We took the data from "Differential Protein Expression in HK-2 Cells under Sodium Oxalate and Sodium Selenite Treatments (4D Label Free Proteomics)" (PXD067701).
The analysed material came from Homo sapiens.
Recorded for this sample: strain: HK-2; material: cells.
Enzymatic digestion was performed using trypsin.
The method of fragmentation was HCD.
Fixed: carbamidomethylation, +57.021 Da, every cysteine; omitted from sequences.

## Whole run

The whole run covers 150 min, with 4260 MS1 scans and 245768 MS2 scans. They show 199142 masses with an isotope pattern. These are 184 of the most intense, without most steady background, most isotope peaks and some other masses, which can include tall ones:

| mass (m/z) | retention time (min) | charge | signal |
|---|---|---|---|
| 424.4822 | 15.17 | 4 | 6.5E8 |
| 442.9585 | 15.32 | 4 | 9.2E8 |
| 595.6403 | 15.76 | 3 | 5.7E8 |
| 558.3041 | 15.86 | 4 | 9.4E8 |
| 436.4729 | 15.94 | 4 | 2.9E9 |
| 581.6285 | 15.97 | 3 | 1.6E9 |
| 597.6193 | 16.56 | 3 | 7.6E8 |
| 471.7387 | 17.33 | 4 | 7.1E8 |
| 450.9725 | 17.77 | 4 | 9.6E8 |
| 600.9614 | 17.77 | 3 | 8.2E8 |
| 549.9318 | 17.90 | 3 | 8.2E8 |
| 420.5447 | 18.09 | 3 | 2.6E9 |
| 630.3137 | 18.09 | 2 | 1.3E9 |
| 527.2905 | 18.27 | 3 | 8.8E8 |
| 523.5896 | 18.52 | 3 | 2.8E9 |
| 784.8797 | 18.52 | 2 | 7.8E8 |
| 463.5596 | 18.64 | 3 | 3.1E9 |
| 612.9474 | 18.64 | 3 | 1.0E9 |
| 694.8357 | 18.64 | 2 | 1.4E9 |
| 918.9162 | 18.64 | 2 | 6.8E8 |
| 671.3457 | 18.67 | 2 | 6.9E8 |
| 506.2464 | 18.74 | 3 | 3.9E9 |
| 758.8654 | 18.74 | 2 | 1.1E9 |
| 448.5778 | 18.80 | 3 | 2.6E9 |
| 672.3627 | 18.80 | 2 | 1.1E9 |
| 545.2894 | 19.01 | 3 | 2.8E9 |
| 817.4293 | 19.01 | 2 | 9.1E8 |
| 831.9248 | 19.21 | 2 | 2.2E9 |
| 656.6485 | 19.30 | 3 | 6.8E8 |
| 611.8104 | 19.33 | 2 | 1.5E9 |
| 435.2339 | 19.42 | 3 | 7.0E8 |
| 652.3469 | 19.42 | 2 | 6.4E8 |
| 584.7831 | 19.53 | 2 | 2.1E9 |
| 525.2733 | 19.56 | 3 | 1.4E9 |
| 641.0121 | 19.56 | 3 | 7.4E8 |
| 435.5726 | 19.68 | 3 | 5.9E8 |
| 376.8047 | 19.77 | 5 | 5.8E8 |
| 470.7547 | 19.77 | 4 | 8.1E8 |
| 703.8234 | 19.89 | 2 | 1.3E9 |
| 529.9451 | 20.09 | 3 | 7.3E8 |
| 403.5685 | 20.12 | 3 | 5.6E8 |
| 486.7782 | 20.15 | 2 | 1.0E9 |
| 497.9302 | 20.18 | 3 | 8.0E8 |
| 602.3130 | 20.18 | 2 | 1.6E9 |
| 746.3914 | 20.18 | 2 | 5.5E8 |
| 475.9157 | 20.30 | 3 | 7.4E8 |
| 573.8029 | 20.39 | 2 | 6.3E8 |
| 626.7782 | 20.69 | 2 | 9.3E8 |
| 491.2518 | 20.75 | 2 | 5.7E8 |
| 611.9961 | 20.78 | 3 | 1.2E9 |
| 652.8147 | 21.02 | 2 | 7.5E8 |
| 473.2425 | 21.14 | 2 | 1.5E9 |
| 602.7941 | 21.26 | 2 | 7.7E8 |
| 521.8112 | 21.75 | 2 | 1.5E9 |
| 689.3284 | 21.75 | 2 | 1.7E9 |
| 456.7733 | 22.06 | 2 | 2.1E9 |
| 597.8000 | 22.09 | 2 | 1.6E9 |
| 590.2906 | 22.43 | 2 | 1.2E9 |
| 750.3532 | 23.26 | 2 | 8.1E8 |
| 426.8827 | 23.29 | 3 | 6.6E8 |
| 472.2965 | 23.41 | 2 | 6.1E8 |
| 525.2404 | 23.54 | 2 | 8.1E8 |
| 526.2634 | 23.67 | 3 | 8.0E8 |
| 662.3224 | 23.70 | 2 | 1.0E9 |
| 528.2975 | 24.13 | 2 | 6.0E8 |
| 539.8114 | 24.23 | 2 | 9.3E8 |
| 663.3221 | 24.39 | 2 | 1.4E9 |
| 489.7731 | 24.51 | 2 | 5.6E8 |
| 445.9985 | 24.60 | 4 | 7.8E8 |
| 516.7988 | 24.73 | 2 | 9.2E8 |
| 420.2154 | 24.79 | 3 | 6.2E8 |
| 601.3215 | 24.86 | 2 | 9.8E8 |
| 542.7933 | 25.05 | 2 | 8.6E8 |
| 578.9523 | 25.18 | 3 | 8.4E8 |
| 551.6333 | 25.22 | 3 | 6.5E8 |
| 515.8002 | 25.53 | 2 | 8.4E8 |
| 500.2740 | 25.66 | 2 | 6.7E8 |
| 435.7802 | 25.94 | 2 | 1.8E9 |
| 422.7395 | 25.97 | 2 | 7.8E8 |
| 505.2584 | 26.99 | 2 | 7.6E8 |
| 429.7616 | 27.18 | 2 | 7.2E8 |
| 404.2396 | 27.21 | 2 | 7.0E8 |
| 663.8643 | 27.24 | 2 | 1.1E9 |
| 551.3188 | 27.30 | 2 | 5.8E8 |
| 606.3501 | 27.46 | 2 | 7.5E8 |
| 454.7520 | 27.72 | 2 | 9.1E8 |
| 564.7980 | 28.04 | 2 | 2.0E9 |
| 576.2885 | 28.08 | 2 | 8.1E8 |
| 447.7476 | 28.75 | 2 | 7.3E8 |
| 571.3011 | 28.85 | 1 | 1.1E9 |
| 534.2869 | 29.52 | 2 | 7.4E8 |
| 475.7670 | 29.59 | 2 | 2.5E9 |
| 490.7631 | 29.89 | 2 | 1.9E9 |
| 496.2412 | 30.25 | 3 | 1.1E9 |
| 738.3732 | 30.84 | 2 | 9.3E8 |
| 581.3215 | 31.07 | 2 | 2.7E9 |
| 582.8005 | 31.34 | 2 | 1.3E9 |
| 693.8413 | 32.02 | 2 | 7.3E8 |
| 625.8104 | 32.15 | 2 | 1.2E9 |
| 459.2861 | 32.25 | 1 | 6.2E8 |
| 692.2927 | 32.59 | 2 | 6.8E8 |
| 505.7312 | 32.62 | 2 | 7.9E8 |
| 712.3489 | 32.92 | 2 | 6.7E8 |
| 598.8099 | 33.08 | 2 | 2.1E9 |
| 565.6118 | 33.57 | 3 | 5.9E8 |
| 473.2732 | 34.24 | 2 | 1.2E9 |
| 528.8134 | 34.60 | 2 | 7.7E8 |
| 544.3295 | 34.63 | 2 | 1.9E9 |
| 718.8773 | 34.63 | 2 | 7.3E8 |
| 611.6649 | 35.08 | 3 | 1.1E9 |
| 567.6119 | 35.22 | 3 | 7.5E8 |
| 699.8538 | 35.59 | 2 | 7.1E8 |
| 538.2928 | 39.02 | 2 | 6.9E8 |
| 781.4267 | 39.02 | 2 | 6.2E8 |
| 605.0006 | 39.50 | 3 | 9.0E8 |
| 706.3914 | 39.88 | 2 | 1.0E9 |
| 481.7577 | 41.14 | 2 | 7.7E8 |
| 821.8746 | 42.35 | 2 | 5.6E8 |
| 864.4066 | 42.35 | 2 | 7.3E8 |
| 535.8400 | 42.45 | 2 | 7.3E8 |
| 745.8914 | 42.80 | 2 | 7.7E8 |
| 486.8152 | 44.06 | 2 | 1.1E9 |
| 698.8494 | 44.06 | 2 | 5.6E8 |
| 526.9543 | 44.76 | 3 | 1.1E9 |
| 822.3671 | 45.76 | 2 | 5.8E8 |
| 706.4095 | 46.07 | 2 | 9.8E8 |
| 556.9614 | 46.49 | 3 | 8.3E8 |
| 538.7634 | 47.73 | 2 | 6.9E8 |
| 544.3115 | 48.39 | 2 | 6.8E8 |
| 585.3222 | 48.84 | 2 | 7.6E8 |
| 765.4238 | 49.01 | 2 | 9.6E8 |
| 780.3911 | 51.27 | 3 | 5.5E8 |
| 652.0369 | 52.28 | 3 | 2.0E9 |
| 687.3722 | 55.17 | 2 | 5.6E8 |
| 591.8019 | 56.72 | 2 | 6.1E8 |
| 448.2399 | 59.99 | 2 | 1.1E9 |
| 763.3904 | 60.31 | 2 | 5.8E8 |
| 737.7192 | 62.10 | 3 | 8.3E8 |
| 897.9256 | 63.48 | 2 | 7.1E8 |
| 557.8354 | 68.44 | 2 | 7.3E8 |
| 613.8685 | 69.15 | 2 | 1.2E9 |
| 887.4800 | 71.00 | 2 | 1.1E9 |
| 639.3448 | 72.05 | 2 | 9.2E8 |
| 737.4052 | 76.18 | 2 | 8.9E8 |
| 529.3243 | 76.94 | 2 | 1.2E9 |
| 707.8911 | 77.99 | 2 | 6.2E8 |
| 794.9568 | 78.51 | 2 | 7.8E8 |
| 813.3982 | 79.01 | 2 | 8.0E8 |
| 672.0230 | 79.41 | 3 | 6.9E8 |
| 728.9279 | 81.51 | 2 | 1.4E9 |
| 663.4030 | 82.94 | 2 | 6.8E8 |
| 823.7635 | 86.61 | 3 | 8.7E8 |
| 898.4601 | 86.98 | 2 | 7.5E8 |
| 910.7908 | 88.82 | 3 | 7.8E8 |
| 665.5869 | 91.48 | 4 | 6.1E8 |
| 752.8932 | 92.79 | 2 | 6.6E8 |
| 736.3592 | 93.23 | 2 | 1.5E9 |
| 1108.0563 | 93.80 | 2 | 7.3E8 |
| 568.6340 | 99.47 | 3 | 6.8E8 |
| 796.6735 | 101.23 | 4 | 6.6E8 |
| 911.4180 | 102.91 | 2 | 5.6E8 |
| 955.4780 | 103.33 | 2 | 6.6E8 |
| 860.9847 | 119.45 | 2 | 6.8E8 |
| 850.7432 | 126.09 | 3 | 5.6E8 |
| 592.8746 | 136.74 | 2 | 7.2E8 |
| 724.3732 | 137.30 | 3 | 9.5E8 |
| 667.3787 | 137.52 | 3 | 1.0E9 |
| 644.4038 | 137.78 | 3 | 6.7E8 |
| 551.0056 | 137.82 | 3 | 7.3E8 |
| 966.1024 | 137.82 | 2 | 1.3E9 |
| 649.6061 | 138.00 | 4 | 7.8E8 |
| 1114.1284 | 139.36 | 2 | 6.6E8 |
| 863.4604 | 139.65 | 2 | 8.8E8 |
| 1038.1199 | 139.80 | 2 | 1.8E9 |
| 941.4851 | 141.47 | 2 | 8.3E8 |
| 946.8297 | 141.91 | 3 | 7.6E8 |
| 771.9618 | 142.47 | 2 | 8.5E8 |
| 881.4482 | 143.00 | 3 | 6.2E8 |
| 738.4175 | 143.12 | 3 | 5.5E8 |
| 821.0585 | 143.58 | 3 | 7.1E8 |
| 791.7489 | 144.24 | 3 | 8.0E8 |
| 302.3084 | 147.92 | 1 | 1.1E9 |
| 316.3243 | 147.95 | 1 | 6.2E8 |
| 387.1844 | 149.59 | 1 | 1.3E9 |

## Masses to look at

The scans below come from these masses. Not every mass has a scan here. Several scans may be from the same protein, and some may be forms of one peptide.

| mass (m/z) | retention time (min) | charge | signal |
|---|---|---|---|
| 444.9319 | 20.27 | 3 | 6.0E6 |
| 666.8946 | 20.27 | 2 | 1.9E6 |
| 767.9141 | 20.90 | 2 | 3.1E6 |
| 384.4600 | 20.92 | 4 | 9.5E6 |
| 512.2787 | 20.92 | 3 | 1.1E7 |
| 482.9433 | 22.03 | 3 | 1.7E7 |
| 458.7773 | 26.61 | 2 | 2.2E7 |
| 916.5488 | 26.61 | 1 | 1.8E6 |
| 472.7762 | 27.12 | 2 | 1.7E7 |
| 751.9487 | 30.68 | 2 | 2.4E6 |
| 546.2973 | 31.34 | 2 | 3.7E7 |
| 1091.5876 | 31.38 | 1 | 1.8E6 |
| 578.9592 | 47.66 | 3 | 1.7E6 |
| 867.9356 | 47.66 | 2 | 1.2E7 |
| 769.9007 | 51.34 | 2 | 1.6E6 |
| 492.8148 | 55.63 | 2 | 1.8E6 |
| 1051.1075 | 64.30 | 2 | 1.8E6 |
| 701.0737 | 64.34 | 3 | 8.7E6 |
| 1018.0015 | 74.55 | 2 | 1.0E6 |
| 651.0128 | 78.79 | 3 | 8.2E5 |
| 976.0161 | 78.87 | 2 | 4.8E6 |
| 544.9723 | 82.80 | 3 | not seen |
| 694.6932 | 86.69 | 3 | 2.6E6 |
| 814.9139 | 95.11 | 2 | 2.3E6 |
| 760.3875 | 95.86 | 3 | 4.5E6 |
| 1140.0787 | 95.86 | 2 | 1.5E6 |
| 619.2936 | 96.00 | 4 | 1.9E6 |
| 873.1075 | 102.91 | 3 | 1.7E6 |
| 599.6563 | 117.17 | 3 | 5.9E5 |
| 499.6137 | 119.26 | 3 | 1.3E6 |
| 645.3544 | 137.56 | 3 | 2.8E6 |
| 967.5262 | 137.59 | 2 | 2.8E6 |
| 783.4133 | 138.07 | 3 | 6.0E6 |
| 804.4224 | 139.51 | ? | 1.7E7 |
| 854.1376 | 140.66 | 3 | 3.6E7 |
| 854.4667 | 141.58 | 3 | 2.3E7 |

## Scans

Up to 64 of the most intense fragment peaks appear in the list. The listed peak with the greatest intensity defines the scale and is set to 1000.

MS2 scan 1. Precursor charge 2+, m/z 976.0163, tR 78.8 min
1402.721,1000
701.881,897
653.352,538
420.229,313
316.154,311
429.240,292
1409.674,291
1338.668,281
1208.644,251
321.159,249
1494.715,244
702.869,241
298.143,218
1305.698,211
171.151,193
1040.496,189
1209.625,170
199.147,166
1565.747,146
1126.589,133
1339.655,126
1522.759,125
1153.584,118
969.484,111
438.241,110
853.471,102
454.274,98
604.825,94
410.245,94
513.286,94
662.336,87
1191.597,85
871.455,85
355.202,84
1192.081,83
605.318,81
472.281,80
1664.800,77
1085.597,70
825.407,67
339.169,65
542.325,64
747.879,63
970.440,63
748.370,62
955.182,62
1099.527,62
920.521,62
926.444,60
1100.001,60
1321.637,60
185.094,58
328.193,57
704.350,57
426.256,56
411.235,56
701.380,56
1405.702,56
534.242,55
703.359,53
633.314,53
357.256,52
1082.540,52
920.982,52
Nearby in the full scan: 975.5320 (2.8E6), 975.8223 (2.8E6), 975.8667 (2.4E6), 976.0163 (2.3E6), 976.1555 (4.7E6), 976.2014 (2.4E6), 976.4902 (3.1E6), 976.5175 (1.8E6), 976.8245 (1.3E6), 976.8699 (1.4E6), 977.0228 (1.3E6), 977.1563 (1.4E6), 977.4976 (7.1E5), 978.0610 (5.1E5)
Best match: DSLLIAGQINTYCQNIK [99%]
From: Eukaryotic translation initiation factor 3 subunit H (EIF3H, O15372)
Assignments:
662.336,y5
825.407,y6
926.444,y7
1040.496,y8
1153.584,y9
1338.668,y11
1409.674,y12
1522.759,y13
316.154,b3
429.240,b4
542.325,b5
1321.637,y11-NH3
298.143,b3-H2O
411.235,b4-H2O

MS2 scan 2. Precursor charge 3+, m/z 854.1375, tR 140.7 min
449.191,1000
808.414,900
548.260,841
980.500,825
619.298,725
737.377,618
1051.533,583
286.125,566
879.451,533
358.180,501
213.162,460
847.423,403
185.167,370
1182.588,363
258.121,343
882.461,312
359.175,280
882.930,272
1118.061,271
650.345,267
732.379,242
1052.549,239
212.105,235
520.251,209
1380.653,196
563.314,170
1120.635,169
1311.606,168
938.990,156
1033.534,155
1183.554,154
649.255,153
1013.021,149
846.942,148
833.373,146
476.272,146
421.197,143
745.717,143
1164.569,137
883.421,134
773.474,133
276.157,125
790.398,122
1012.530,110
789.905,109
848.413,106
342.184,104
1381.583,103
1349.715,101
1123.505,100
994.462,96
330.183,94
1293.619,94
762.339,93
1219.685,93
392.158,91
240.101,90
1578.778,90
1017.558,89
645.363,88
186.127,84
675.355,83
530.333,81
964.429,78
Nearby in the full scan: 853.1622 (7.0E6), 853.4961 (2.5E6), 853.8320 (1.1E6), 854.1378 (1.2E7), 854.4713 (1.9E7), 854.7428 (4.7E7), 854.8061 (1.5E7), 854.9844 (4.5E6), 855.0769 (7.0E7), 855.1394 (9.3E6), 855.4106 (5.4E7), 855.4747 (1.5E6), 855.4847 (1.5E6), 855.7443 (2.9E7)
Best match: VILPNFLANGGDGFQMIKDELLR [90%]
From: 5'-nucleotidase (NT5E, P21589)
Assignments:
530.333,y4
645.363,y5
1017.558,y8
1349.715,y11
675.355,y11 2+
1578.778,y14
789.905,y14 2+
846.942,y15 2+
882.461,y16 2+
938.990,y17 2+
1012.530,y18 2+
1118.061,y20 2+
745.717,y20 3+
213.162,b2
185.167,a2

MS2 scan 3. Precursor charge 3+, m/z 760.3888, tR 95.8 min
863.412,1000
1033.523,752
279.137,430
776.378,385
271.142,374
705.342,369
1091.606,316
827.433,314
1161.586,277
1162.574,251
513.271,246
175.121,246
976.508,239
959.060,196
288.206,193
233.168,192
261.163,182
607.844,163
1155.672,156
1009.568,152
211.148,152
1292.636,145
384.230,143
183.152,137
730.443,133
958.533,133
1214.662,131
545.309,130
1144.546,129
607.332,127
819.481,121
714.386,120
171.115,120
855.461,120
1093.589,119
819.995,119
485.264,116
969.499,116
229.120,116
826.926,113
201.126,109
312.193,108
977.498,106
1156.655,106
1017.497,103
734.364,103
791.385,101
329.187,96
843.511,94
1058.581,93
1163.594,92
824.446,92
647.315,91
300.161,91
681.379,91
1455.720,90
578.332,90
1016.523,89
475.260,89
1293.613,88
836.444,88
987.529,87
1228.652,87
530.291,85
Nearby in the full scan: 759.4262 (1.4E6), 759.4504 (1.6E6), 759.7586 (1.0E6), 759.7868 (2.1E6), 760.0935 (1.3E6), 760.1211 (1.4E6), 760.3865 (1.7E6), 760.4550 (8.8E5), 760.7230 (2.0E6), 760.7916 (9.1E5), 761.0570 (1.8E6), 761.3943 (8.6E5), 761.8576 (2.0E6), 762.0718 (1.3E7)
Best match: AAQLEPITYMQGLSACEQIR [99%]
From: Rho-related GTP-binding protein RhoF (RHOF, Q9HBH0)
Assignments:
175.121,y1
288.206,y2
545.309,y4
705.342,y5
776.378,y6
863.412,y7
1033.523,y9
1161.586,y10
271.142,b3
384.230,b4
513.271,b5
987.529,b9
1144.546,y10-NH3
171.115,internal GL
183.152,internal PI-CO
201.126,internal LS
211.148,internal PI
312.193,internal PIT
329.187,internal GLSA
475.260,internal PITY
734.364,internal PITYMQ

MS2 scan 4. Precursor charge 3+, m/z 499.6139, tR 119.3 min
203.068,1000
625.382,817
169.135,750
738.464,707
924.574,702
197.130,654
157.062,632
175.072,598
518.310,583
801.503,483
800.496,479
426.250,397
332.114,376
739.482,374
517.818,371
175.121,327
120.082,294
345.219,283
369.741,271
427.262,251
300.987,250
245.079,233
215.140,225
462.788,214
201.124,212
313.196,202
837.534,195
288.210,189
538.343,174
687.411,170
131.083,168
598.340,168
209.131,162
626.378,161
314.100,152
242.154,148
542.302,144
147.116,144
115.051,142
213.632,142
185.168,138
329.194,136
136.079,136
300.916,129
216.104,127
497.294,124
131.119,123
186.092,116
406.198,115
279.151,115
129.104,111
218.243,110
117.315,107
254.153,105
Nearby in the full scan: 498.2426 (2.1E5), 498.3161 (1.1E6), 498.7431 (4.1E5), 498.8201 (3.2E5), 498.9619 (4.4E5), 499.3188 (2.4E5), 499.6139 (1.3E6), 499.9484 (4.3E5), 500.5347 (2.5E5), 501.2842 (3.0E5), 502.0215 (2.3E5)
Best match: SDELQSVISHLLR [99%]
From: Sorting nexin-4 (SNX4, O95219)
Assignments:
175.121,y1
288.210,y2
538.343,y4
625.382,y5
313.196,y5 2+
738.464,y6
369.741,y6 2+
837.534,y7
924.574,y8
462.788,y8 2+
203.068,b2
332.114,b3
517.818,y9-H2O 2+
518.310,y9-NH3 2+
314.100,b3-H2O
175.072,a2
201.124,internal IS
242.154,internal LQ
245.079,internal DE

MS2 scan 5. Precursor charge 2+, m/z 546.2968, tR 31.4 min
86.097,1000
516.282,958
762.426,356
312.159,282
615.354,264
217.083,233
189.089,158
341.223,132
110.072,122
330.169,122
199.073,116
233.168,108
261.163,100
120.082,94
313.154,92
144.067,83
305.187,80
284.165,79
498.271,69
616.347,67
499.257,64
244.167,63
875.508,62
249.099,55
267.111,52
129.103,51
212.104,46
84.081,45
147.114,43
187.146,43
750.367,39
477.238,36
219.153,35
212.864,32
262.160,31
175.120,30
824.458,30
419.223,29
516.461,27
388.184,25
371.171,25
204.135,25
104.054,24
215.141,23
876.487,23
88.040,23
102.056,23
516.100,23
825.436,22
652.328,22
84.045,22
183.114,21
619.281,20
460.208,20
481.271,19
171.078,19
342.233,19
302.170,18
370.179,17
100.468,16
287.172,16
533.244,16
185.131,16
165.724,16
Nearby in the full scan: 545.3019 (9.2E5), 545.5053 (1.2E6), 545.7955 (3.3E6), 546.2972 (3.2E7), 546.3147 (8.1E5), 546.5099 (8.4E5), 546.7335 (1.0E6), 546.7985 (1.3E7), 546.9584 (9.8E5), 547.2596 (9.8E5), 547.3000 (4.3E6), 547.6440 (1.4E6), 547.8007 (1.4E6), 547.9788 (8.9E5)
Best match: DTIFVPNTGK [99%]
From: Non-selective voltage-gated ion channel VDAC3 (VDAC3, Q9Y277)
Assignments:
147.114,y1
204.135,y2
305.187,y3
419.223,y4
516.282,y5
615.354,y6
762.426,y7
875.508,y8
217.083,b2
330.169,b3
477.238,b4
129.103,y1-H2O
287.172,y3-H2O
498.271,y5-H2O
499.257,y5-NH3
199.073,b2-H2O
312.159,b3-H2O
88.040,a1
189.089,a2
302.170,a3
187.146,internal TI-CO
212.104,internal PN
215.141,internal TI
233.168,internal IF-CO
261.163,internal IF
313.154,internal PNT
84.081,immonium K-NH3
86.097,immonium L/I
120.082,immonium F

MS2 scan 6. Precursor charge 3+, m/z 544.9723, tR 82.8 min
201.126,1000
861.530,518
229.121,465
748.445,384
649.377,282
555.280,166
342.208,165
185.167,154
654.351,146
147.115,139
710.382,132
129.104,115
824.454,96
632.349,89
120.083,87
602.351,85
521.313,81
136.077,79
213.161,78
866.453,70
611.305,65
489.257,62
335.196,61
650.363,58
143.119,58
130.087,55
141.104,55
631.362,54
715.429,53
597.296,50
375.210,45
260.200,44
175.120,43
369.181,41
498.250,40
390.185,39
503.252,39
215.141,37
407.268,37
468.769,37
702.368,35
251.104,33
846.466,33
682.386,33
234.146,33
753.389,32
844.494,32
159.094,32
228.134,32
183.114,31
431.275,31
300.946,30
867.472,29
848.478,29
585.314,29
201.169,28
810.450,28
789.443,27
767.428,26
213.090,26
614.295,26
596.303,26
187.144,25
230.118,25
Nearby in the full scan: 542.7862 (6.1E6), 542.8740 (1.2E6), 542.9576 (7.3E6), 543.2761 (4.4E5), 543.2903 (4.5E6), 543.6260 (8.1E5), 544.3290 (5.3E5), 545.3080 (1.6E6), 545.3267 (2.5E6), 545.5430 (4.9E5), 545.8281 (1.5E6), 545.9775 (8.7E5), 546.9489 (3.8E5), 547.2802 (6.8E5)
Best match: LPVGDEVVGIVGYTSK [98%]
From: 5'-nucleotidase (NT5E, P21589)
Assignments:
147.115,y1
234.146,y2
335.196,y3
498.250,y4
555.280,y5
654.351,y6
767.428,y7
824.454,y8
611.305,b6
710.382,b7
866.453,b9
129.104,y1-H2O
130.087,y1-NH3
159.094,y3-H2O 2+
375.210,y7-H2O 2+
136.077,immonium Y

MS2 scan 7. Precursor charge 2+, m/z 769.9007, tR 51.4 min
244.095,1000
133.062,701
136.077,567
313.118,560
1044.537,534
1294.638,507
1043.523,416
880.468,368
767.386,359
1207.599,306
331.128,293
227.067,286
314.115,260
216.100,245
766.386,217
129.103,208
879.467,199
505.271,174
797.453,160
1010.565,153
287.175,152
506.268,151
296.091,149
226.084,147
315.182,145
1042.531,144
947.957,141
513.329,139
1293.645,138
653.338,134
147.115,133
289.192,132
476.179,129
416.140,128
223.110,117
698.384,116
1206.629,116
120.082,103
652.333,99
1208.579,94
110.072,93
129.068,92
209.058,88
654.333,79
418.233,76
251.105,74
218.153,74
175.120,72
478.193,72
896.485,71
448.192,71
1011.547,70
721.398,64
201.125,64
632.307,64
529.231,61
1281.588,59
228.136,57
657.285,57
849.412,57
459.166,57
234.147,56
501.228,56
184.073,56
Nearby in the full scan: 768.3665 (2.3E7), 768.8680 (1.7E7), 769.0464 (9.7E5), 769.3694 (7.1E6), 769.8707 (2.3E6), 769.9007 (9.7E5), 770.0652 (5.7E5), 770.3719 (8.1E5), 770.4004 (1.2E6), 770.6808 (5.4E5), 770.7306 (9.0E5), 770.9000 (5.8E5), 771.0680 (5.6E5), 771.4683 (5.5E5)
Best match: GDQDINVVSTYISK [75%]
From: 5'-nucleotidase (NT5E, P21589), if the peptide is right
Assignments:
147.115,y1
234.147,y2
698.384,y6
797.453,y7
1010.565,y9
416.140,b4
529.231,b5
129.103,y1-H2O
136.077,immonium Y

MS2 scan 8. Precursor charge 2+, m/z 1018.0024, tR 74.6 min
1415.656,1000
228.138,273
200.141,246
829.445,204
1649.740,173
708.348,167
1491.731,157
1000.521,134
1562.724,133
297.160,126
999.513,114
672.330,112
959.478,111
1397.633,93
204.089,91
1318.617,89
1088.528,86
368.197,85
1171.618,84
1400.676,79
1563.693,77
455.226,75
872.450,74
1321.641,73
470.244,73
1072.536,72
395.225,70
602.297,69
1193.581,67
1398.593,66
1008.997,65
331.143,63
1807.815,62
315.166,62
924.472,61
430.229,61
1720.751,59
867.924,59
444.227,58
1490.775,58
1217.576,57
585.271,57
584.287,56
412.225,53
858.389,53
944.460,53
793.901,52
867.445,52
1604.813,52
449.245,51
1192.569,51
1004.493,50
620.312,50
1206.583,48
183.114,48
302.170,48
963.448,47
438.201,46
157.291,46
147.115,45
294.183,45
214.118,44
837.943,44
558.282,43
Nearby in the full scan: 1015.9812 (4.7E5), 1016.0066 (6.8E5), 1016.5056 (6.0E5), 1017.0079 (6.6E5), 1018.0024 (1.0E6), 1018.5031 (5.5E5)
Best match: NLSASFPTEESSINYTFK [99%]
From: RanBP2-like and GRIP domain-containing protein 3 (RGPD3, A6NKT7) (or a close relative)
Assignments:
147.115,y1
294.183,y2
395.225,y3
558.282,y4
672.330,y5
872.450,y7
959.478,y8
1088.528,y9
1217.576,y10
1318.617,y11
1415.656,y12
708.348,y12 2+
1562.724,y13
1649.740,y14
1807.815,y16
228.138,b2
315.166,b3
620.312,b6
1397.633,y12-H2O
297.160,b3-H2O
368.197,b4-H2O
455.226,b5-H2O
602.297,b6-H2O
200.141,a2
1008.997,p-H2O 2+

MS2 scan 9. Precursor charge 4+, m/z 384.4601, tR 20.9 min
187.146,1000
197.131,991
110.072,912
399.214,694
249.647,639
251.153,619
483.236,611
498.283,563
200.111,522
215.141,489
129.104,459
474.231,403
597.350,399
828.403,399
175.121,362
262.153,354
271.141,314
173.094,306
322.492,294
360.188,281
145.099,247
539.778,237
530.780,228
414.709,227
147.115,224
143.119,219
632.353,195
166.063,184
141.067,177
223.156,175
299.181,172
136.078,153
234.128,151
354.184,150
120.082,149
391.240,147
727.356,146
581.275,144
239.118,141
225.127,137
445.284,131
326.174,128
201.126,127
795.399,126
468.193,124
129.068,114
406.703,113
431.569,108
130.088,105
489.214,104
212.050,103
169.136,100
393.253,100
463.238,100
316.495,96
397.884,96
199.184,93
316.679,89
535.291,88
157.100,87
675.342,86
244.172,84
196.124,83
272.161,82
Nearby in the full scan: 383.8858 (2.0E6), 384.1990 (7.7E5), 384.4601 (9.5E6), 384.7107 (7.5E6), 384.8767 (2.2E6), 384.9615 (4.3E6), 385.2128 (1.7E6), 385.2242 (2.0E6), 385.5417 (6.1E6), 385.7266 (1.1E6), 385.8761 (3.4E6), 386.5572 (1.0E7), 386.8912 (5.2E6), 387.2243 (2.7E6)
Best match: ELTILHTNDVHSR [99%]
From: 5'-nucleotidase (NT5E, P21589)
Assignments:
175.121,y1
262.153,y2
399.214,y3
200.111,y3 2+
498.283,y4
249.647,y4 2+
727.356,y6
828.403,y7
414.709,y7 2+
483.236,y8 2+
322.492,y8 3+
539.778,y9 2+
360.188,y9 3+
397.884,y10 3+
431.569,y11 3+
474.231,y8-H2O 2+
225.127,b2-H2O
326.174,b3-H2O
215.141,a2
223.156,internal LH-CO
239.118,internal HT
251.153,internal LH
110.072,immonium H

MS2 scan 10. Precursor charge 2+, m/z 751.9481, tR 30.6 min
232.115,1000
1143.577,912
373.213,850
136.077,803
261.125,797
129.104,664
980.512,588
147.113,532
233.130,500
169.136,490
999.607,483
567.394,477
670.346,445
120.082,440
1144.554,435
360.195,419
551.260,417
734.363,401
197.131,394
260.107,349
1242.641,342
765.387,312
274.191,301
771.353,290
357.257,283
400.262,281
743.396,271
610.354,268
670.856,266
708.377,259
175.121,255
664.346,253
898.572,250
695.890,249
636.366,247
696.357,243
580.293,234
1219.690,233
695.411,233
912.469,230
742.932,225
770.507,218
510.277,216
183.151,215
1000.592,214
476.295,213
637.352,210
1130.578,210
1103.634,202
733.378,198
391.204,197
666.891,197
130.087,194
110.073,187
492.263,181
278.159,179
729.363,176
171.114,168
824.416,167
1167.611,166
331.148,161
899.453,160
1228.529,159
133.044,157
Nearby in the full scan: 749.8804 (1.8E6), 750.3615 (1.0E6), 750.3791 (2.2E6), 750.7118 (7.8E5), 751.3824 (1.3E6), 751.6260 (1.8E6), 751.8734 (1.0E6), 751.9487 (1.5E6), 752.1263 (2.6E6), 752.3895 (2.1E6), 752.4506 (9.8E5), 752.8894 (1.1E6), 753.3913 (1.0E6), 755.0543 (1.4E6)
Best match: IGLGYTQTLRPGVK [85%]
From: Non-selective voltage-gated ion channel VDAC3 (VDAC3, Q9Y277)
Assignments:
147.113,y1
400.262,y4
770.507,y7
898.572,y8
999.607,y9
1219.690,y11
610.354,y11 2+
666.891,y12 2+
695.411,y13 2+
171.114,b2
733.378,b7
1103.634,b10
129.104,y1-H2O
130.087,y1-NH3
742.932,p-H2O 2+
136.077,immonium Y

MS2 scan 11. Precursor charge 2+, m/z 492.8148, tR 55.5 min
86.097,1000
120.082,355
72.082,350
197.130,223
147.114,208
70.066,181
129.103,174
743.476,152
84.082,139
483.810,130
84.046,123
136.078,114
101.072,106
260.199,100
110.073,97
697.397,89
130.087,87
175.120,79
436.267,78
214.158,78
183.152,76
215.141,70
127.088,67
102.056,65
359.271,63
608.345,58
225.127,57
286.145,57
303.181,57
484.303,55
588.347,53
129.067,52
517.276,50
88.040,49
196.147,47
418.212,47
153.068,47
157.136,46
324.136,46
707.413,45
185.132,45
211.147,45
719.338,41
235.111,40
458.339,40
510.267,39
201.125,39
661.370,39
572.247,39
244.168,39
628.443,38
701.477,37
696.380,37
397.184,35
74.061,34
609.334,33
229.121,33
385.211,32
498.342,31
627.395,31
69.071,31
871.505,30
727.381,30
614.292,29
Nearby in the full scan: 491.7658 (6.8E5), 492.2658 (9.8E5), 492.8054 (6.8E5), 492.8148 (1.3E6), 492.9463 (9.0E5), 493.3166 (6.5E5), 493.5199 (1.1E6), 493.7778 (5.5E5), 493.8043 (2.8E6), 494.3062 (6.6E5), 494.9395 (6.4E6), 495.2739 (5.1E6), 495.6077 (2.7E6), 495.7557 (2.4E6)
Best match: QIDGLVVLK [99%]
From: Eukaryotic translation initiation factor 3 subunit H (EIF3H, O15372)
Assignments:
147.114,y1
260.199,y2
359.271,y3
458.339,y4
628.443,y6
743.476,y7
129.103,y1-H2O
130.087,y1-NH3
225.127,b2-NH3
510.267,b5-NH3
608.345,b6-H2O
609.334,b6-NH3
707.413,b7-H2O
101.072,a1
214.158,a2
483.810,p-H2O 2+
484.303,p-NH3 2+
201.125,internal ID-CO
229.121,internal ID
286.145,internal IDG
385.211,internal DGLV
72.082,immonium V
84.046,immonium Q-NH3
84.082,immonium K-NH3
86.097,immonium L/I
88.040,immonium D

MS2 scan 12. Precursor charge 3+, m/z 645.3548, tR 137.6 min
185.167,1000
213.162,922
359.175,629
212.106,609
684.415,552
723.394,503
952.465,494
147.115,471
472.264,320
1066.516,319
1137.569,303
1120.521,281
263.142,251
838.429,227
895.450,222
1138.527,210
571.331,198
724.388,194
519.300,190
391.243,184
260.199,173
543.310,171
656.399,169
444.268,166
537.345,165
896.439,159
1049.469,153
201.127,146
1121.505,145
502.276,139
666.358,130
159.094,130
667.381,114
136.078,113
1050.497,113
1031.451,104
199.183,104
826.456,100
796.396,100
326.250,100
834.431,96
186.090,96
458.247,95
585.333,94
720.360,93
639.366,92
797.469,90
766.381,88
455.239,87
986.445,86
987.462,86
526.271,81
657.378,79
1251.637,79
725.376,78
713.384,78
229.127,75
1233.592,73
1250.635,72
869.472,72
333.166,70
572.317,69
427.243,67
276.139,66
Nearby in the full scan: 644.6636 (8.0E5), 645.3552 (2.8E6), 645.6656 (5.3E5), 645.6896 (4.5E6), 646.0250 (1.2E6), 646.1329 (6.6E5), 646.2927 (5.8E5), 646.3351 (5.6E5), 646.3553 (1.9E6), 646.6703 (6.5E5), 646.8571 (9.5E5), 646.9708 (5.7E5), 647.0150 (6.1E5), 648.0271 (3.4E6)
Best match: VILPNFLANGGDGFQMIK [99%]
From: 5'-nucleotidase (NT5E, P21589)
Assignments:
147.115,y1
260.199,y2
391.243,y3
519.300,y4
666.358,y5
723.394,y6
838.429,y7
895.450,y8
952.465,y9
1066.516,y10
1137.569,y11
1250.635,y12
213.162,b2
326.250,b3
537.345,b5
684.415,b6
502.276,y4-NH3
1049.469,y10-NH3
1120.521,y11-NH3
1233.592,y12-NH3
796.396,y15-NH3 2+
667.381,b6-NH3
1251.637,b13-NH3
185.167,a2
186.090,internal AN
212.106,internal PN
276.139,internal FQ
359.175,internal PNF
472.264,internal LPNF

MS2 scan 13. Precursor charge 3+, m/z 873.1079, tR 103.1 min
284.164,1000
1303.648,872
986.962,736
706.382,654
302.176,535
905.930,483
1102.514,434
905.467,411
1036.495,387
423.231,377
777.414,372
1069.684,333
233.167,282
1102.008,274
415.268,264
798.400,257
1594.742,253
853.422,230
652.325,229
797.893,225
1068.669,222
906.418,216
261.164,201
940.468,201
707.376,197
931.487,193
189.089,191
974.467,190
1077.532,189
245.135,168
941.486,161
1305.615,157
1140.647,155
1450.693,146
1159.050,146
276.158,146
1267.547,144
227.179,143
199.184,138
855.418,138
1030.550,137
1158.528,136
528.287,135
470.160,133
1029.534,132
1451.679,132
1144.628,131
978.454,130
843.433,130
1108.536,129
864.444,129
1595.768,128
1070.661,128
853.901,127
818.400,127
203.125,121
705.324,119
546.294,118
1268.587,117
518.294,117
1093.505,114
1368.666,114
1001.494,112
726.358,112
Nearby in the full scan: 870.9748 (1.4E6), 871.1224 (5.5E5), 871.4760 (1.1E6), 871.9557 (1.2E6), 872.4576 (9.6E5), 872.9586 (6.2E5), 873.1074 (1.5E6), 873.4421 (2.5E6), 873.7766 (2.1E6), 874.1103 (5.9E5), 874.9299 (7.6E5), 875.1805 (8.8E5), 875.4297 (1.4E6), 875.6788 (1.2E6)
Best match: TSLLMVYSQGSFPEHYAPSVFEK [99%]
From: Rho-related GTP-binding protein RhoF (RHOF, Q9HBH0)
Assignments:
276.158,y2
423.231,y3
706.382,y6
777.414,y7
940.468,y8
1077.532,y9
1303.648,y11
652.325,y11 2+
1450.693,y12
1594.742,y14
797.893,y14 2+
986.962,y17 2+
1036.495,y18 2+
1102.008,y19 2+
189.089,b2
302.176,b3
546.294,b5
978.454,y17-NH3 2+
1093.505,y19-NH3 2+
284.164,b3-H2O
528.287,b5-H2O
227.179,internal LL
798.400,y14 2+ isotope
1102.514,y19 2+ isotope

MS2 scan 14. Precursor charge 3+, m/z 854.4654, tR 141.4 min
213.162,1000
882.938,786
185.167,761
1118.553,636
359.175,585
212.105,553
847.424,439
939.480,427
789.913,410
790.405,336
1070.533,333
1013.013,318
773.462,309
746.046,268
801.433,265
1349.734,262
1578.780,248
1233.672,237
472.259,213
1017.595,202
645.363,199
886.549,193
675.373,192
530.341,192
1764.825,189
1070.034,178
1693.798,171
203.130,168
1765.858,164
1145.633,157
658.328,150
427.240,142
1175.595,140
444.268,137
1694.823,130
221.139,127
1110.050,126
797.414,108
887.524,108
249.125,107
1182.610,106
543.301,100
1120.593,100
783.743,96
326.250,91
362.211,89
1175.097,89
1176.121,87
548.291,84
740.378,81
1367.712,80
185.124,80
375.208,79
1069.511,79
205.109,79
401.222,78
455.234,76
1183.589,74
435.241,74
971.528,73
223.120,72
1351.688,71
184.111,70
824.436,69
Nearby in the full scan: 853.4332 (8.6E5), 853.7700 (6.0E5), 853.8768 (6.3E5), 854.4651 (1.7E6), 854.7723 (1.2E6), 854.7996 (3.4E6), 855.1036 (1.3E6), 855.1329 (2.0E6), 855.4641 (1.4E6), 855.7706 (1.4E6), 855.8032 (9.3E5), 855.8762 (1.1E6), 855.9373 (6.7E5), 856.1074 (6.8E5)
Compared with scan 2, the neutral mass is about 0.98 Da heavier. The peaks in common include that scan's b2, y4, y5, y11, y14 and y14 2+. Shifted by that mass, divided by the ion's charge: that scan's y15 2+ to 847.424, y16 2+ to 882.938, y17 2+ to 939.480, y18 2+ to 1013.013, y20 2+ to 1118.553.
Best match: VILPNFLAN[+0.9840]GGDGFQMIKDELLR [98%]
From: 5'-nucleotidase (NT5E, P21589)
Assignments:
530.341,y4
645.363,y5
773.462,y6
886.549,y7
1017.595,y8
1145.633,y9
1349.734,y11
675.373,y11 2+
1578.780,y14
789.913,y14 2+
1693.798,y15
847.424,y15 2+
1764.825,y16
882.938,y16 2+
939.480,y17 2+
1013.013,y18 2+
1070.034,y19 2+
1118.553,y20 2+
746.046,y20 3+
1175.097,y21 2+
783.743,y21 3+
213.162,b2
326.250,b3
1110.050,y20-NH3 2+
185.167,a2
184.111,internal PN-CO
212.105,internal PN
359.175,internal PNF
375.208,internal NFL
472.259,internal LPNF
658.328,internal PNFLAN[+0.9840]
1070.533,y19 2+ isotope
1175.595,y21 2+ isotope

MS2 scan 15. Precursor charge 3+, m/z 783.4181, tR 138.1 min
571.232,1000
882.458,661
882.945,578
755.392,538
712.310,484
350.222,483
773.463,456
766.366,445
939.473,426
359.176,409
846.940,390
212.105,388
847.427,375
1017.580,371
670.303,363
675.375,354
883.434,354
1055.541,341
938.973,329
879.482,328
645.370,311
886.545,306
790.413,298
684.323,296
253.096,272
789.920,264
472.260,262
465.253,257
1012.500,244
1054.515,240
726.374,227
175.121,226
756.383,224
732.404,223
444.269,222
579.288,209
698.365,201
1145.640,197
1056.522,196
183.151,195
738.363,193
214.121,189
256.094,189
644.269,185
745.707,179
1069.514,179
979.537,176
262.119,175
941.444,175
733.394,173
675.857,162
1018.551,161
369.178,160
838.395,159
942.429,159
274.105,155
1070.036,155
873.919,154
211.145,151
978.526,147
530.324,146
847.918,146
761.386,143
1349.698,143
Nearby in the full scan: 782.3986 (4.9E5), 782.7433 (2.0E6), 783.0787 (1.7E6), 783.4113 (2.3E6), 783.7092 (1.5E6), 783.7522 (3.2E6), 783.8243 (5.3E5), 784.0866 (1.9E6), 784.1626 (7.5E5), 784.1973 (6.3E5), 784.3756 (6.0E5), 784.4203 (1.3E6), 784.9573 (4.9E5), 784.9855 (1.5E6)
Relative to scan 2, the neutral mass is about 212.16 Da lighter. Shared peaks include that scan's y4, y5, y8, y14 2+, y15 2+, y16 2+ and y17 2+.
Best match: LPNFLANGGDGFQMIKDELLR [99%]
From: 5'-nucleotidase (NT5E, P21589)
Assignments:
175.121,y1
530.324,y4
645.370,y5
773.463,y6
886.545,y7
1017.580,y8
1145.640,y9
675.375,y11 2+
761.386,y13 2+
789.920,y14 2+
846.940,y15 2+
882.458,y16 2+
938.973,y17 2+
1012.500,y18 2+
211.145,b2
472.260,b4
1056.522,b11
838.395,y15-NH3 2+
873.919,y16-NH3 2+
183.151,a2
359.176,internal PNF
939.473,y17 2+ isotope

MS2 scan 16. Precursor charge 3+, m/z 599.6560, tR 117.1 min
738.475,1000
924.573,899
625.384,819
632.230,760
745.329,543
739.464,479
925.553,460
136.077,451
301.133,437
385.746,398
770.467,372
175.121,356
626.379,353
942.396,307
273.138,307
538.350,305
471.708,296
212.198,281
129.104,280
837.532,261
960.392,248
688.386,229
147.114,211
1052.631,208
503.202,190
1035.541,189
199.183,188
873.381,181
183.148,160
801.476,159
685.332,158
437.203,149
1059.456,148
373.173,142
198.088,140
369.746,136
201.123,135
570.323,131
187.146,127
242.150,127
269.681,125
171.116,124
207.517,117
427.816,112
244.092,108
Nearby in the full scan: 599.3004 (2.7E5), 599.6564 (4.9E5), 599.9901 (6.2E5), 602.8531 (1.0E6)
Relative to scan 4, this peptide measures about 300.13 Da heavier. Recurring here: scan 4's y1, y4, y5, y6, y7 and y8. Moved by the same mass: that scan's b2 to 503.202 (b4 here), b3 to 632.230 (b5 here).
Best match: HYSDELQSVISHLLR [99%]
From: Sorting nexin-4 (SNX4, O95219)
Assignments:
175.121,y1
538.350,y4
269.681,y4 2+
625.384,y5
738.475,y6
837.532,y7
924.573,y8
1052.631,y9
301.133,b2
503.202,b4
632.230,b5
745.329,b6
873.381,b7
437.203,b7 2+
960.392,b8
1059.456,b9
942.396,b8-H2O
471.708,b8-H2O 2+
273.138,a2
242.150,internal LQ
136.077,immonium Y

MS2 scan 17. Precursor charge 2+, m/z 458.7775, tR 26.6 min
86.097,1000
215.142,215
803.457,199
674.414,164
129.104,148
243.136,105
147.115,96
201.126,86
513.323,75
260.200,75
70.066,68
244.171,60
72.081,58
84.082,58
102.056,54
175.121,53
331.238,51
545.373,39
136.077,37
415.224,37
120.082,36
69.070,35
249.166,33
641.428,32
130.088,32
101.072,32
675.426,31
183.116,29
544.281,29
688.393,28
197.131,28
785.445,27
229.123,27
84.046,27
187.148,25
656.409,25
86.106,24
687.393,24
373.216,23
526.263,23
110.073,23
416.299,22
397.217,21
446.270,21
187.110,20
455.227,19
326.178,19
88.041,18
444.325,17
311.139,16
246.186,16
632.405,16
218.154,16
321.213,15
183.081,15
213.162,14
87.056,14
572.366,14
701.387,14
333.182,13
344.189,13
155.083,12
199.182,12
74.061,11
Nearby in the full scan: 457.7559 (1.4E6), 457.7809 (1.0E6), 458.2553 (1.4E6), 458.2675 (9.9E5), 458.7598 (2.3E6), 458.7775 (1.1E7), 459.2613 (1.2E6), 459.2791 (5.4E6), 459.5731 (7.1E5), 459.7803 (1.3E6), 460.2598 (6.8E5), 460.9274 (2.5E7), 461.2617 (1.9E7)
Best match: IEETLALK [99%]
From: Actin-related protein 2/3 complex subunit 2 (ARPC2, O15144)
Assignments:
147.115,y1
260.200,y2
331.238,y3
444.325,y4
545.373,y5
674.414,y6
803.457,y7
243.136,b2
129.104,y1-H2O
130.088,y1-NH3
656.409,y6-H2O
785.445,y7-H2O
215.142,a2
344.189,a3
415.224,internal ETLA
74.061,immonium T
84.046,immonium E-H2O
84.082,immonium K-NH3
86.097,immonium L/I
102.056,immonium E

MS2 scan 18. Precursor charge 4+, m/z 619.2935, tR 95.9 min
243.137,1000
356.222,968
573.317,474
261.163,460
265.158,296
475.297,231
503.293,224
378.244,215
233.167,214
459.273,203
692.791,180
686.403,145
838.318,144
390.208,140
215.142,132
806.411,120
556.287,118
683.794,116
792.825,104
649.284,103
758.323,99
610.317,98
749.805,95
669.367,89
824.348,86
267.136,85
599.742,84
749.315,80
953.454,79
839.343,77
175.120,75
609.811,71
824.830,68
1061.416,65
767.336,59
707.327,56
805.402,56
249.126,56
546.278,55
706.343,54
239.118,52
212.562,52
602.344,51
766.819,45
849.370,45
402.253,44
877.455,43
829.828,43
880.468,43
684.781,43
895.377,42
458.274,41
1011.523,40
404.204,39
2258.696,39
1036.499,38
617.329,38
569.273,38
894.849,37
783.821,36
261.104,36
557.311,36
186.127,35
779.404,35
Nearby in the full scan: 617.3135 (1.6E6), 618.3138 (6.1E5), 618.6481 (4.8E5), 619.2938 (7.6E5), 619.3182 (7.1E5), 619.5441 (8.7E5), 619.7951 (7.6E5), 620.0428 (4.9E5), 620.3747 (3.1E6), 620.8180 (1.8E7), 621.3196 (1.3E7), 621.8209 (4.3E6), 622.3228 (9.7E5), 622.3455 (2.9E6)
Best match: HTDEMFWNHVSMCILNGGGIR [99%]
From: 5'-nucleotidase (NT5E, P21589)
Assignments:
175.120,y1
402.253,y4
459.273,y5
573.317,y6
686.403,y7
239.118,b2
1061.416,b8
599.742,b9 2+
649.284,b10 2+
692.791,b11 2+
758.323,b12 2+
838.318,b13 2+
767.336,b20 3+
556.287,y6-NH3
669.367,y7-NH3
683.794,b11-H2O 2+
749.315,b12-H2O 2+
749.805,b12-NH3 2+
829.828,b13-NH3 2+

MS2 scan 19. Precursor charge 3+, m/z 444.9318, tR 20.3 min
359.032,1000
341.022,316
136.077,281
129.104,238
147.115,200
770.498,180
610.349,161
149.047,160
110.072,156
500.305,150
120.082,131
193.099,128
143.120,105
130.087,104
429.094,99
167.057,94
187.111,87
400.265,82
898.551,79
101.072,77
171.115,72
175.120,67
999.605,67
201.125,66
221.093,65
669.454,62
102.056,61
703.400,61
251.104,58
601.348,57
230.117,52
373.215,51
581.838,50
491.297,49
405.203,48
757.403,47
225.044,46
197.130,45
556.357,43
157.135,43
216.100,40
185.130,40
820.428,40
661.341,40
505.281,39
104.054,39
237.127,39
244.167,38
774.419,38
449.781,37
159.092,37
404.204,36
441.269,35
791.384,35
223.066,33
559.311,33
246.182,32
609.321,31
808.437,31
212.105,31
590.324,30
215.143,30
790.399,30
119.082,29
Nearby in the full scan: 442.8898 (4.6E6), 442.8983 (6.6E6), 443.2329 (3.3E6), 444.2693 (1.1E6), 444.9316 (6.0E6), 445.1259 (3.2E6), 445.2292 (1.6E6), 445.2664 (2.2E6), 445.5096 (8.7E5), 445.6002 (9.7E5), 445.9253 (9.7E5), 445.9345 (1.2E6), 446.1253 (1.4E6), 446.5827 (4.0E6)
Relative to scan 10, the neutral mass is about 170.11 Da lighter. Recurring here: that scan's b2, y1, y4, y7, y8, y9 and y11 2+. Shifted by that mass, divided by the ion's charge: scan 10's y12 2+ to 581.838 (y10 2+ here).
Best match: LGYTQTLRPGVK [99%]
From: Non-selective voltage-gated ion channel VDAC3 (VDAC3, Q9Y277)
Assignments:
147.115,y1
246.182,y2
400.265,y4
556.357,y5
669.454,y6
770.498,y7
898.551,y8
449.781,y8 2+
999.605,y9
500.305,y9 2+
581.838,y10 2+
610.349,y11 2+
171.115,b2
129.104,y1-H2O
130.087,y1-NH3
441.269,y8-NH3 2+
491.297,y9-H2O 2+
601.348,y11-H2O 2+
143.120,a2
101.072,immonium Q
136.077,immonium Y

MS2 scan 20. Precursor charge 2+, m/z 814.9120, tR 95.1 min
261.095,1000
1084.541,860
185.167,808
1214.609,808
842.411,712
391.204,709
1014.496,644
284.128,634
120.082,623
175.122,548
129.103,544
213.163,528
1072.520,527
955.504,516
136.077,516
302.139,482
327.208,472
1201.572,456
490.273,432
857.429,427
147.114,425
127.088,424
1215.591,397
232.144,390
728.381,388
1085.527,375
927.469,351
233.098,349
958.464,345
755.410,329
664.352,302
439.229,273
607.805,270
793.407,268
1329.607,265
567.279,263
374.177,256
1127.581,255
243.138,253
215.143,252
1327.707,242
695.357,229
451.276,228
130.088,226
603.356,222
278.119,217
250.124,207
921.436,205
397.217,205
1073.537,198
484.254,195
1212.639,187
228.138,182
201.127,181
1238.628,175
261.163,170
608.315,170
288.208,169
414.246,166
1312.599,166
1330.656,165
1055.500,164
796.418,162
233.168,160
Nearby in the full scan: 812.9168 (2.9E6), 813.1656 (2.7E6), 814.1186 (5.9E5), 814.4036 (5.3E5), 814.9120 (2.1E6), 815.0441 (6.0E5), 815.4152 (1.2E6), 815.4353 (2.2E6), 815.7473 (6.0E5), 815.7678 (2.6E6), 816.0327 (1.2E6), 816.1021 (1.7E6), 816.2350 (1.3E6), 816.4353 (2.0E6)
Best match: DSVISLSGDHCIIGR [90%]
From: Superoxide dismutase [Cu-Zn] (SOD1, P00441)
Assignments:
175.122,y1
232.144,y2
755.410,y6
927.469,y8
1014.496,y9
1127.581,y10
1214.609,y11
607.805,y11 2+
1327.707,y12
664.352,y12 2+
302.139,b3
284.128,b3-H2O
397.217,b4-H2O

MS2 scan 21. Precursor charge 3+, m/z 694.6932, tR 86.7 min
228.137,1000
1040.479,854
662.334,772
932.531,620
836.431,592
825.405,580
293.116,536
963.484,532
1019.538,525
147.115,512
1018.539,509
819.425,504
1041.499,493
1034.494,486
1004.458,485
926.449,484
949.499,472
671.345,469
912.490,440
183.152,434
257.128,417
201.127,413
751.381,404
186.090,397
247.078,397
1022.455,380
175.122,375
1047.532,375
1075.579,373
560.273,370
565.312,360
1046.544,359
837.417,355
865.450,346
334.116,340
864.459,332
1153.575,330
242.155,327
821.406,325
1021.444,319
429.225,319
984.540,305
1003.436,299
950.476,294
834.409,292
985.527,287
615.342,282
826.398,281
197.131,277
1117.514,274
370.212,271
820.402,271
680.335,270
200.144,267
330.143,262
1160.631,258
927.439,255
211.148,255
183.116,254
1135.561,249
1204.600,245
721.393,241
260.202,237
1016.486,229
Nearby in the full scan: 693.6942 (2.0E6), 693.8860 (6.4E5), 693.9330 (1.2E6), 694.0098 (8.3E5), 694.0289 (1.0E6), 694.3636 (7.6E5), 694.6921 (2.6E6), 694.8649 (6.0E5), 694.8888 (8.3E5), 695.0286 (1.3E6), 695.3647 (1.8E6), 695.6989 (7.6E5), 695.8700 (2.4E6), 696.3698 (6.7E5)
Relative to scan 1, the neutral mass is about 131.04 Da heavier. Recurring here: that scan's y5, y6, y7, y8 and y9. Moved by the same mass: that scan's b4 to 560.273 (b5 here).
Best match: MDSLLIAGQINTYCQNIK [99%]
From: Eukaryotic translation initiation factor 3 subunit H (EIF3H, O15372)
Assignments:
147.115,y1
260.202,y2
662.334,y5
825.405,y6
926.449,y7
1040.479,y8
1153.575,y9
247.078,b2
334.116,b3
560.273,b5
1022.455,y8-H2O
1135.561,y9-H2O
257.128,internal AGQ
370.212,internal IAGQ

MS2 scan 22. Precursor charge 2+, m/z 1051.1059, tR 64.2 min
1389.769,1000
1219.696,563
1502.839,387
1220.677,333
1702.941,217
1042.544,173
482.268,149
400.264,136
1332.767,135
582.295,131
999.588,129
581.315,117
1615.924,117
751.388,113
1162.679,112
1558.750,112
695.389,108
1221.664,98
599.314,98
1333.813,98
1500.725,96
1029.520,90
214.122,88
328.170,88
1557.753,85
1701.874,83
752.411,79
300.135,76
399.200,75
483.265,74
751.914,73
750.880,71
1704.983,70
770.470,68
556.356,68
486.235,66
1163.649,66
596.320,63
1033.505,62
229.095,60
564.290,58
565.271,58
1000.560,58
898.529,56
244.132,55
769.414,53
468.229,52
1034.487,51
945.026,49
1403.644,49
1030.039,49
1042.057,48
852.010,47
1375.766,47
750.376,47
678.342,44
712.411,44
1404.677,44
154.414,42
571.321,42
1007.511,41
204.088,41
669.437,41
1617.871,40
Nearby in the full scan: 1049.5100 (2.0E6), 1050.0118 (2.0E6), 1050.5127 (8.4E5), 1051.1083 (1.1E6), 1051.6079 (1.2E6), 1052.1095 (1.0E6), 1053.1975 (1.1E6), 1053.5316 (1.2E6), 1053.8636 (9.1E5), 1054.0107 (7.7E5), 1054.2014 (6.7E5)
Compared with scan 10, the neutral mass is about 598.32 Da heavier. The peaks in common include scan 10's y9 and y11. Moved by the same mass: scan 10's b2 to 769.414 (b8 here).
Best match: VNNASLIGLGYTQTLRPGVK [99%]
From: Non-selective voltage-gated ion channel VDAC3 (VDAC3, Q9Y277)
Assignments:
556.356,y5
669.437,y6
898.529,y8
999.588,y9
1162.679,y10
1219.696,y11
1332.767,y12
1389.769,y13
695.389,y13 2+
1502.839,y14
1615.924,y15
852.010,y16 2+
214.122,b2
399.200,b4
486.235,b5
599.314,b6
712.411,b7
769.414,b8
468.229,b5-H2O
581.315,b6-H2O
582.295,b6-NH3
571.321,a6
229.095,internal NN

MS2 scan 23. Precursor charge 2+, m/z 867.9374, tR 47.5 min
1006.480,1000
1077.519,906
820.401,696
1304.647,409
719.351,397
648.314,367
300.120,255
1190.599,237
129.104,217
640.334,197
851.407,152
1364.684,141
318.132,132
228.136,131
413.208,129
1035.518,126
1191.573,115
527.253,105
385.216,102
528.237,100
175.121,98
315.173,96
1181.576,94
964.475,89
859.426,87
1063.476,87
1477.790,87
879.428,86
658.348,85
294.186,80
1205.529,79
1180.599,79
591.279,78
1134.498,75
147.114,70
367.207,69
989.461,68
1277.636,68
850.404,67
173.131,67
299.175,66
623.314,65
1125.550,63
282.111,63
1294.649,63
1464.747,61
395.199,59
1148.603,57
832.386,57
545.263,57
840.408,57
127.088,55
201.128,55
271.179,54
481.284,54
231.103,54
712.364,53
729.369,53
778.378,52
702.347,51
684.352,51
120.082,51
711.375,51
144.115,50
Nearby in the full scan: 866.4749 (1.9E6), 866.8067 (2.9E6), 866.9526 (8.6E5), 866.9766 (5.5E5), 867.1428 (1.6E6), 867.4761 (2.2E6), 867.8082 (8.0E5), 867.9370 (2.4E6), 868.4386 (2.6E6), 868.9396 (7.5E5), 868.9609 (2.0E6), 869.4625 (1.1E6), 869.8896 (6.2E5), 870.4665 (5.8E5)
Best match: ETSINLAWTAGSNNTR [99%]
From: Non-selective voltage-gated ion channel VDAC3 (VDAC3, Q9Y277)
Assignments:
175.121,y1
648.314,y6
719.351,y7
820.401,y8
1006.480,y9
1077.519,y10
1190.599,y11
1304.647,y12
231.103,b2
318.132,b3
545.263,b5
658.348,b6
989.461,y9-NH3
300.120,b3-H2O
413.208,b4-H2O
527.253,b5-H2O
528.237,b5-NH3
640.334,b6-H2O
711.375,b7-H2O
712.364,b7-NH3
859.426,p-NH3 2+
173.131,internal SI-CO
201.128,internal SI
228.136,internal IN
299.175,internal NLA

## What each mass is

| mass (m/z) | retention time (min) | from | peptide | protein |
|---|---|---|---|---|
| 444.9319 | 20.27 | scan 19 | LGYTQTLRPGVK | VDAC3 |
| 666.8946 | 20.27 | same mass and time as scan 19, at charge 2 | LGYTQTLRPGVK | VDAC3 |
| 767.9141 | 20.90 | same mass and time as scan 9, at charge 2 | ELTILHTNDVHSR | NT5E |
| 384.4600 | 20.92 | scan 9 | ELTILHTNDVHSR | NT5E |
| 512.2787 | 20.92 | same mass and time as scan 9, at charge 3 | ELTILHTNDVHSR | NT5E |
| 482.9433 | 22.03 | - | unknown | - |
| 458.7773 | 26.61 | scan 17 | IEETLALK | ARPC2 |
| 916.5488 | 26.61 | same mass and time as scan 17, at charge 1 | IEETLALK | ARPC2 |
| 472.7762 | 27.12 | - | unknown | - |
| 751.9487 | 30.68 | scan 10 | IGLGYTQTLRPGVK | VDAC3 |
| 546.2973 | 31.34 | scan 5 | DTIFVPNTGK | VDAC3 |
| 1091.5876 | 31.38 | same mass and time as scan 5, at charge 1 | DTIFVPNTGK | VDAC3 |
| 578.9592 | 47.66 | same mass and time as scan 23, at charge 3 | ETSINLAWTAGSNNTR | VDAC3 |
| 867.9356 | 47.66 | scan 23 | ETSINLAWTAGSNNTR | VDAC3 |
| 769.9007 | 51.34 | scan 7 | GDQDINVVSTYISK (uncertain) | NT5E, if the peptide is right |
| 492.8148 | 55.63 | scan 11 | QIDGLVVLK | EIF3H |
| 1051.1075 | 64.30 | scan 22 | VNNASLIGLGYTQTLRPGVK | VDAC3 |
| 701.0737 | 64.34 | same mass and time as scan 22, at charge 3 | VNNASLIGLGYTQTLRPGVK | VDAC3 |
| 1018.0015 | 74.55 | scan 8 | NLSASFPTEESSINYTFK | RGPD3 (or a close relative) |
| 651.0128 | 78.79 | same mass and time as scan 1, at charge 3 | DSLLIAGQINTYCQNIK | EIF3H |
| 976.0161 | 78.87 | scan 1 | DSLLIAGQINTYCQNIK | EIF3H |
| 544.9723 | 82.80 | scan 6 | LPVGDEVVGIVGYTSK | NT5E |
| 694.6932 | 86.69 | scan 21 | MDSLLIAGQINTYCQNIK | EIF3H |
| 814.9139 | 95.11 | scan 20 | DSVISLSGDHCIIGR | SOD1 |
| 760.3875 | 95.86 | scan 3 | AAQLEPITYMQGLSACEQIR | RHOF |
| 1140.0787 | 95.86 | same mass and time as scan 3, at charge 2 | AAQLEPITYMQGLSACEQIR | RHOF |
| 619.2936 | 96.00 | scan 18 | HTDEMFWNHVSMCILNGGGIR | NT5E |
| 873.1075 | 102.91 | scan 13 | TSLLMVYSQGSFPEHYAPSVFEK | RHOF |
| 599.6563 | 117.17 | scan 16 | HYSDELQSVISHLLR | SNX4 |
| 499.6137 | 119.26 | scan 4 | SDELQSVISHLLR | SNX4 |
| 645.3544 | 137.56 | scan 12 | VILPNFLANGGDGFQMIK | NT5E |
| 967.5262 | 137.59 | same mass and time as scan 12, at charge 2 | VILPNFLANGGDGFQMIK | NT5E |
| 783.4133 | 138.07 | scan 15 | LPNFLANGGDGFQMIKDELLR | NT5E |
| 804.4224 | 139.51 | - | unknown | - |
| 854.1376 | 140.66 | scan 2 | VILPNFLANGGDGFQMIKDELLR | NT5E |
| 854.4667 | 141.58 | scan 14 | VILPNFLAN[+0.9840]GGDGFQMIKDELLR | NT5E |

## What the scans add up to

- Scans 1, 11 and 21: 3 peptides of Eukaryotic translation initiation factor 3 subunit H (EIF3H, O15372). These scans cover residues 40-48 and 314-331 of its 352 residues.
- Scans 2, 6, 9, 12, 14, 15 and 18: 6 peptides of 5'-nucleotidase (NT5E, P21589). These scans cover residues 28-40, 164-179, 375-395 and 495-517 of its 574 residues. Scan 7 may belong here too.
- Scans 3 and 13: 2 peptides of Rho-related GTP-binding protein RhoF (RHOF, Q9HBH0). These scans cover residues 33-55 and 147-166 of its 211 residues.
- Scans 4 and 16: 2 peptides of Sorting nexin-4 (SNX4, O95219). These scans cover residues 225-239 of its 450 residues.
- Scans 5, 10, 19, 22 and 23: 5 peptides of Non-selective voltage-gated ion channel VDAC3 (VDAC3, Q9Y277). These scans cover residues 100-109, 203-218 and 237-256 of its 283 residues.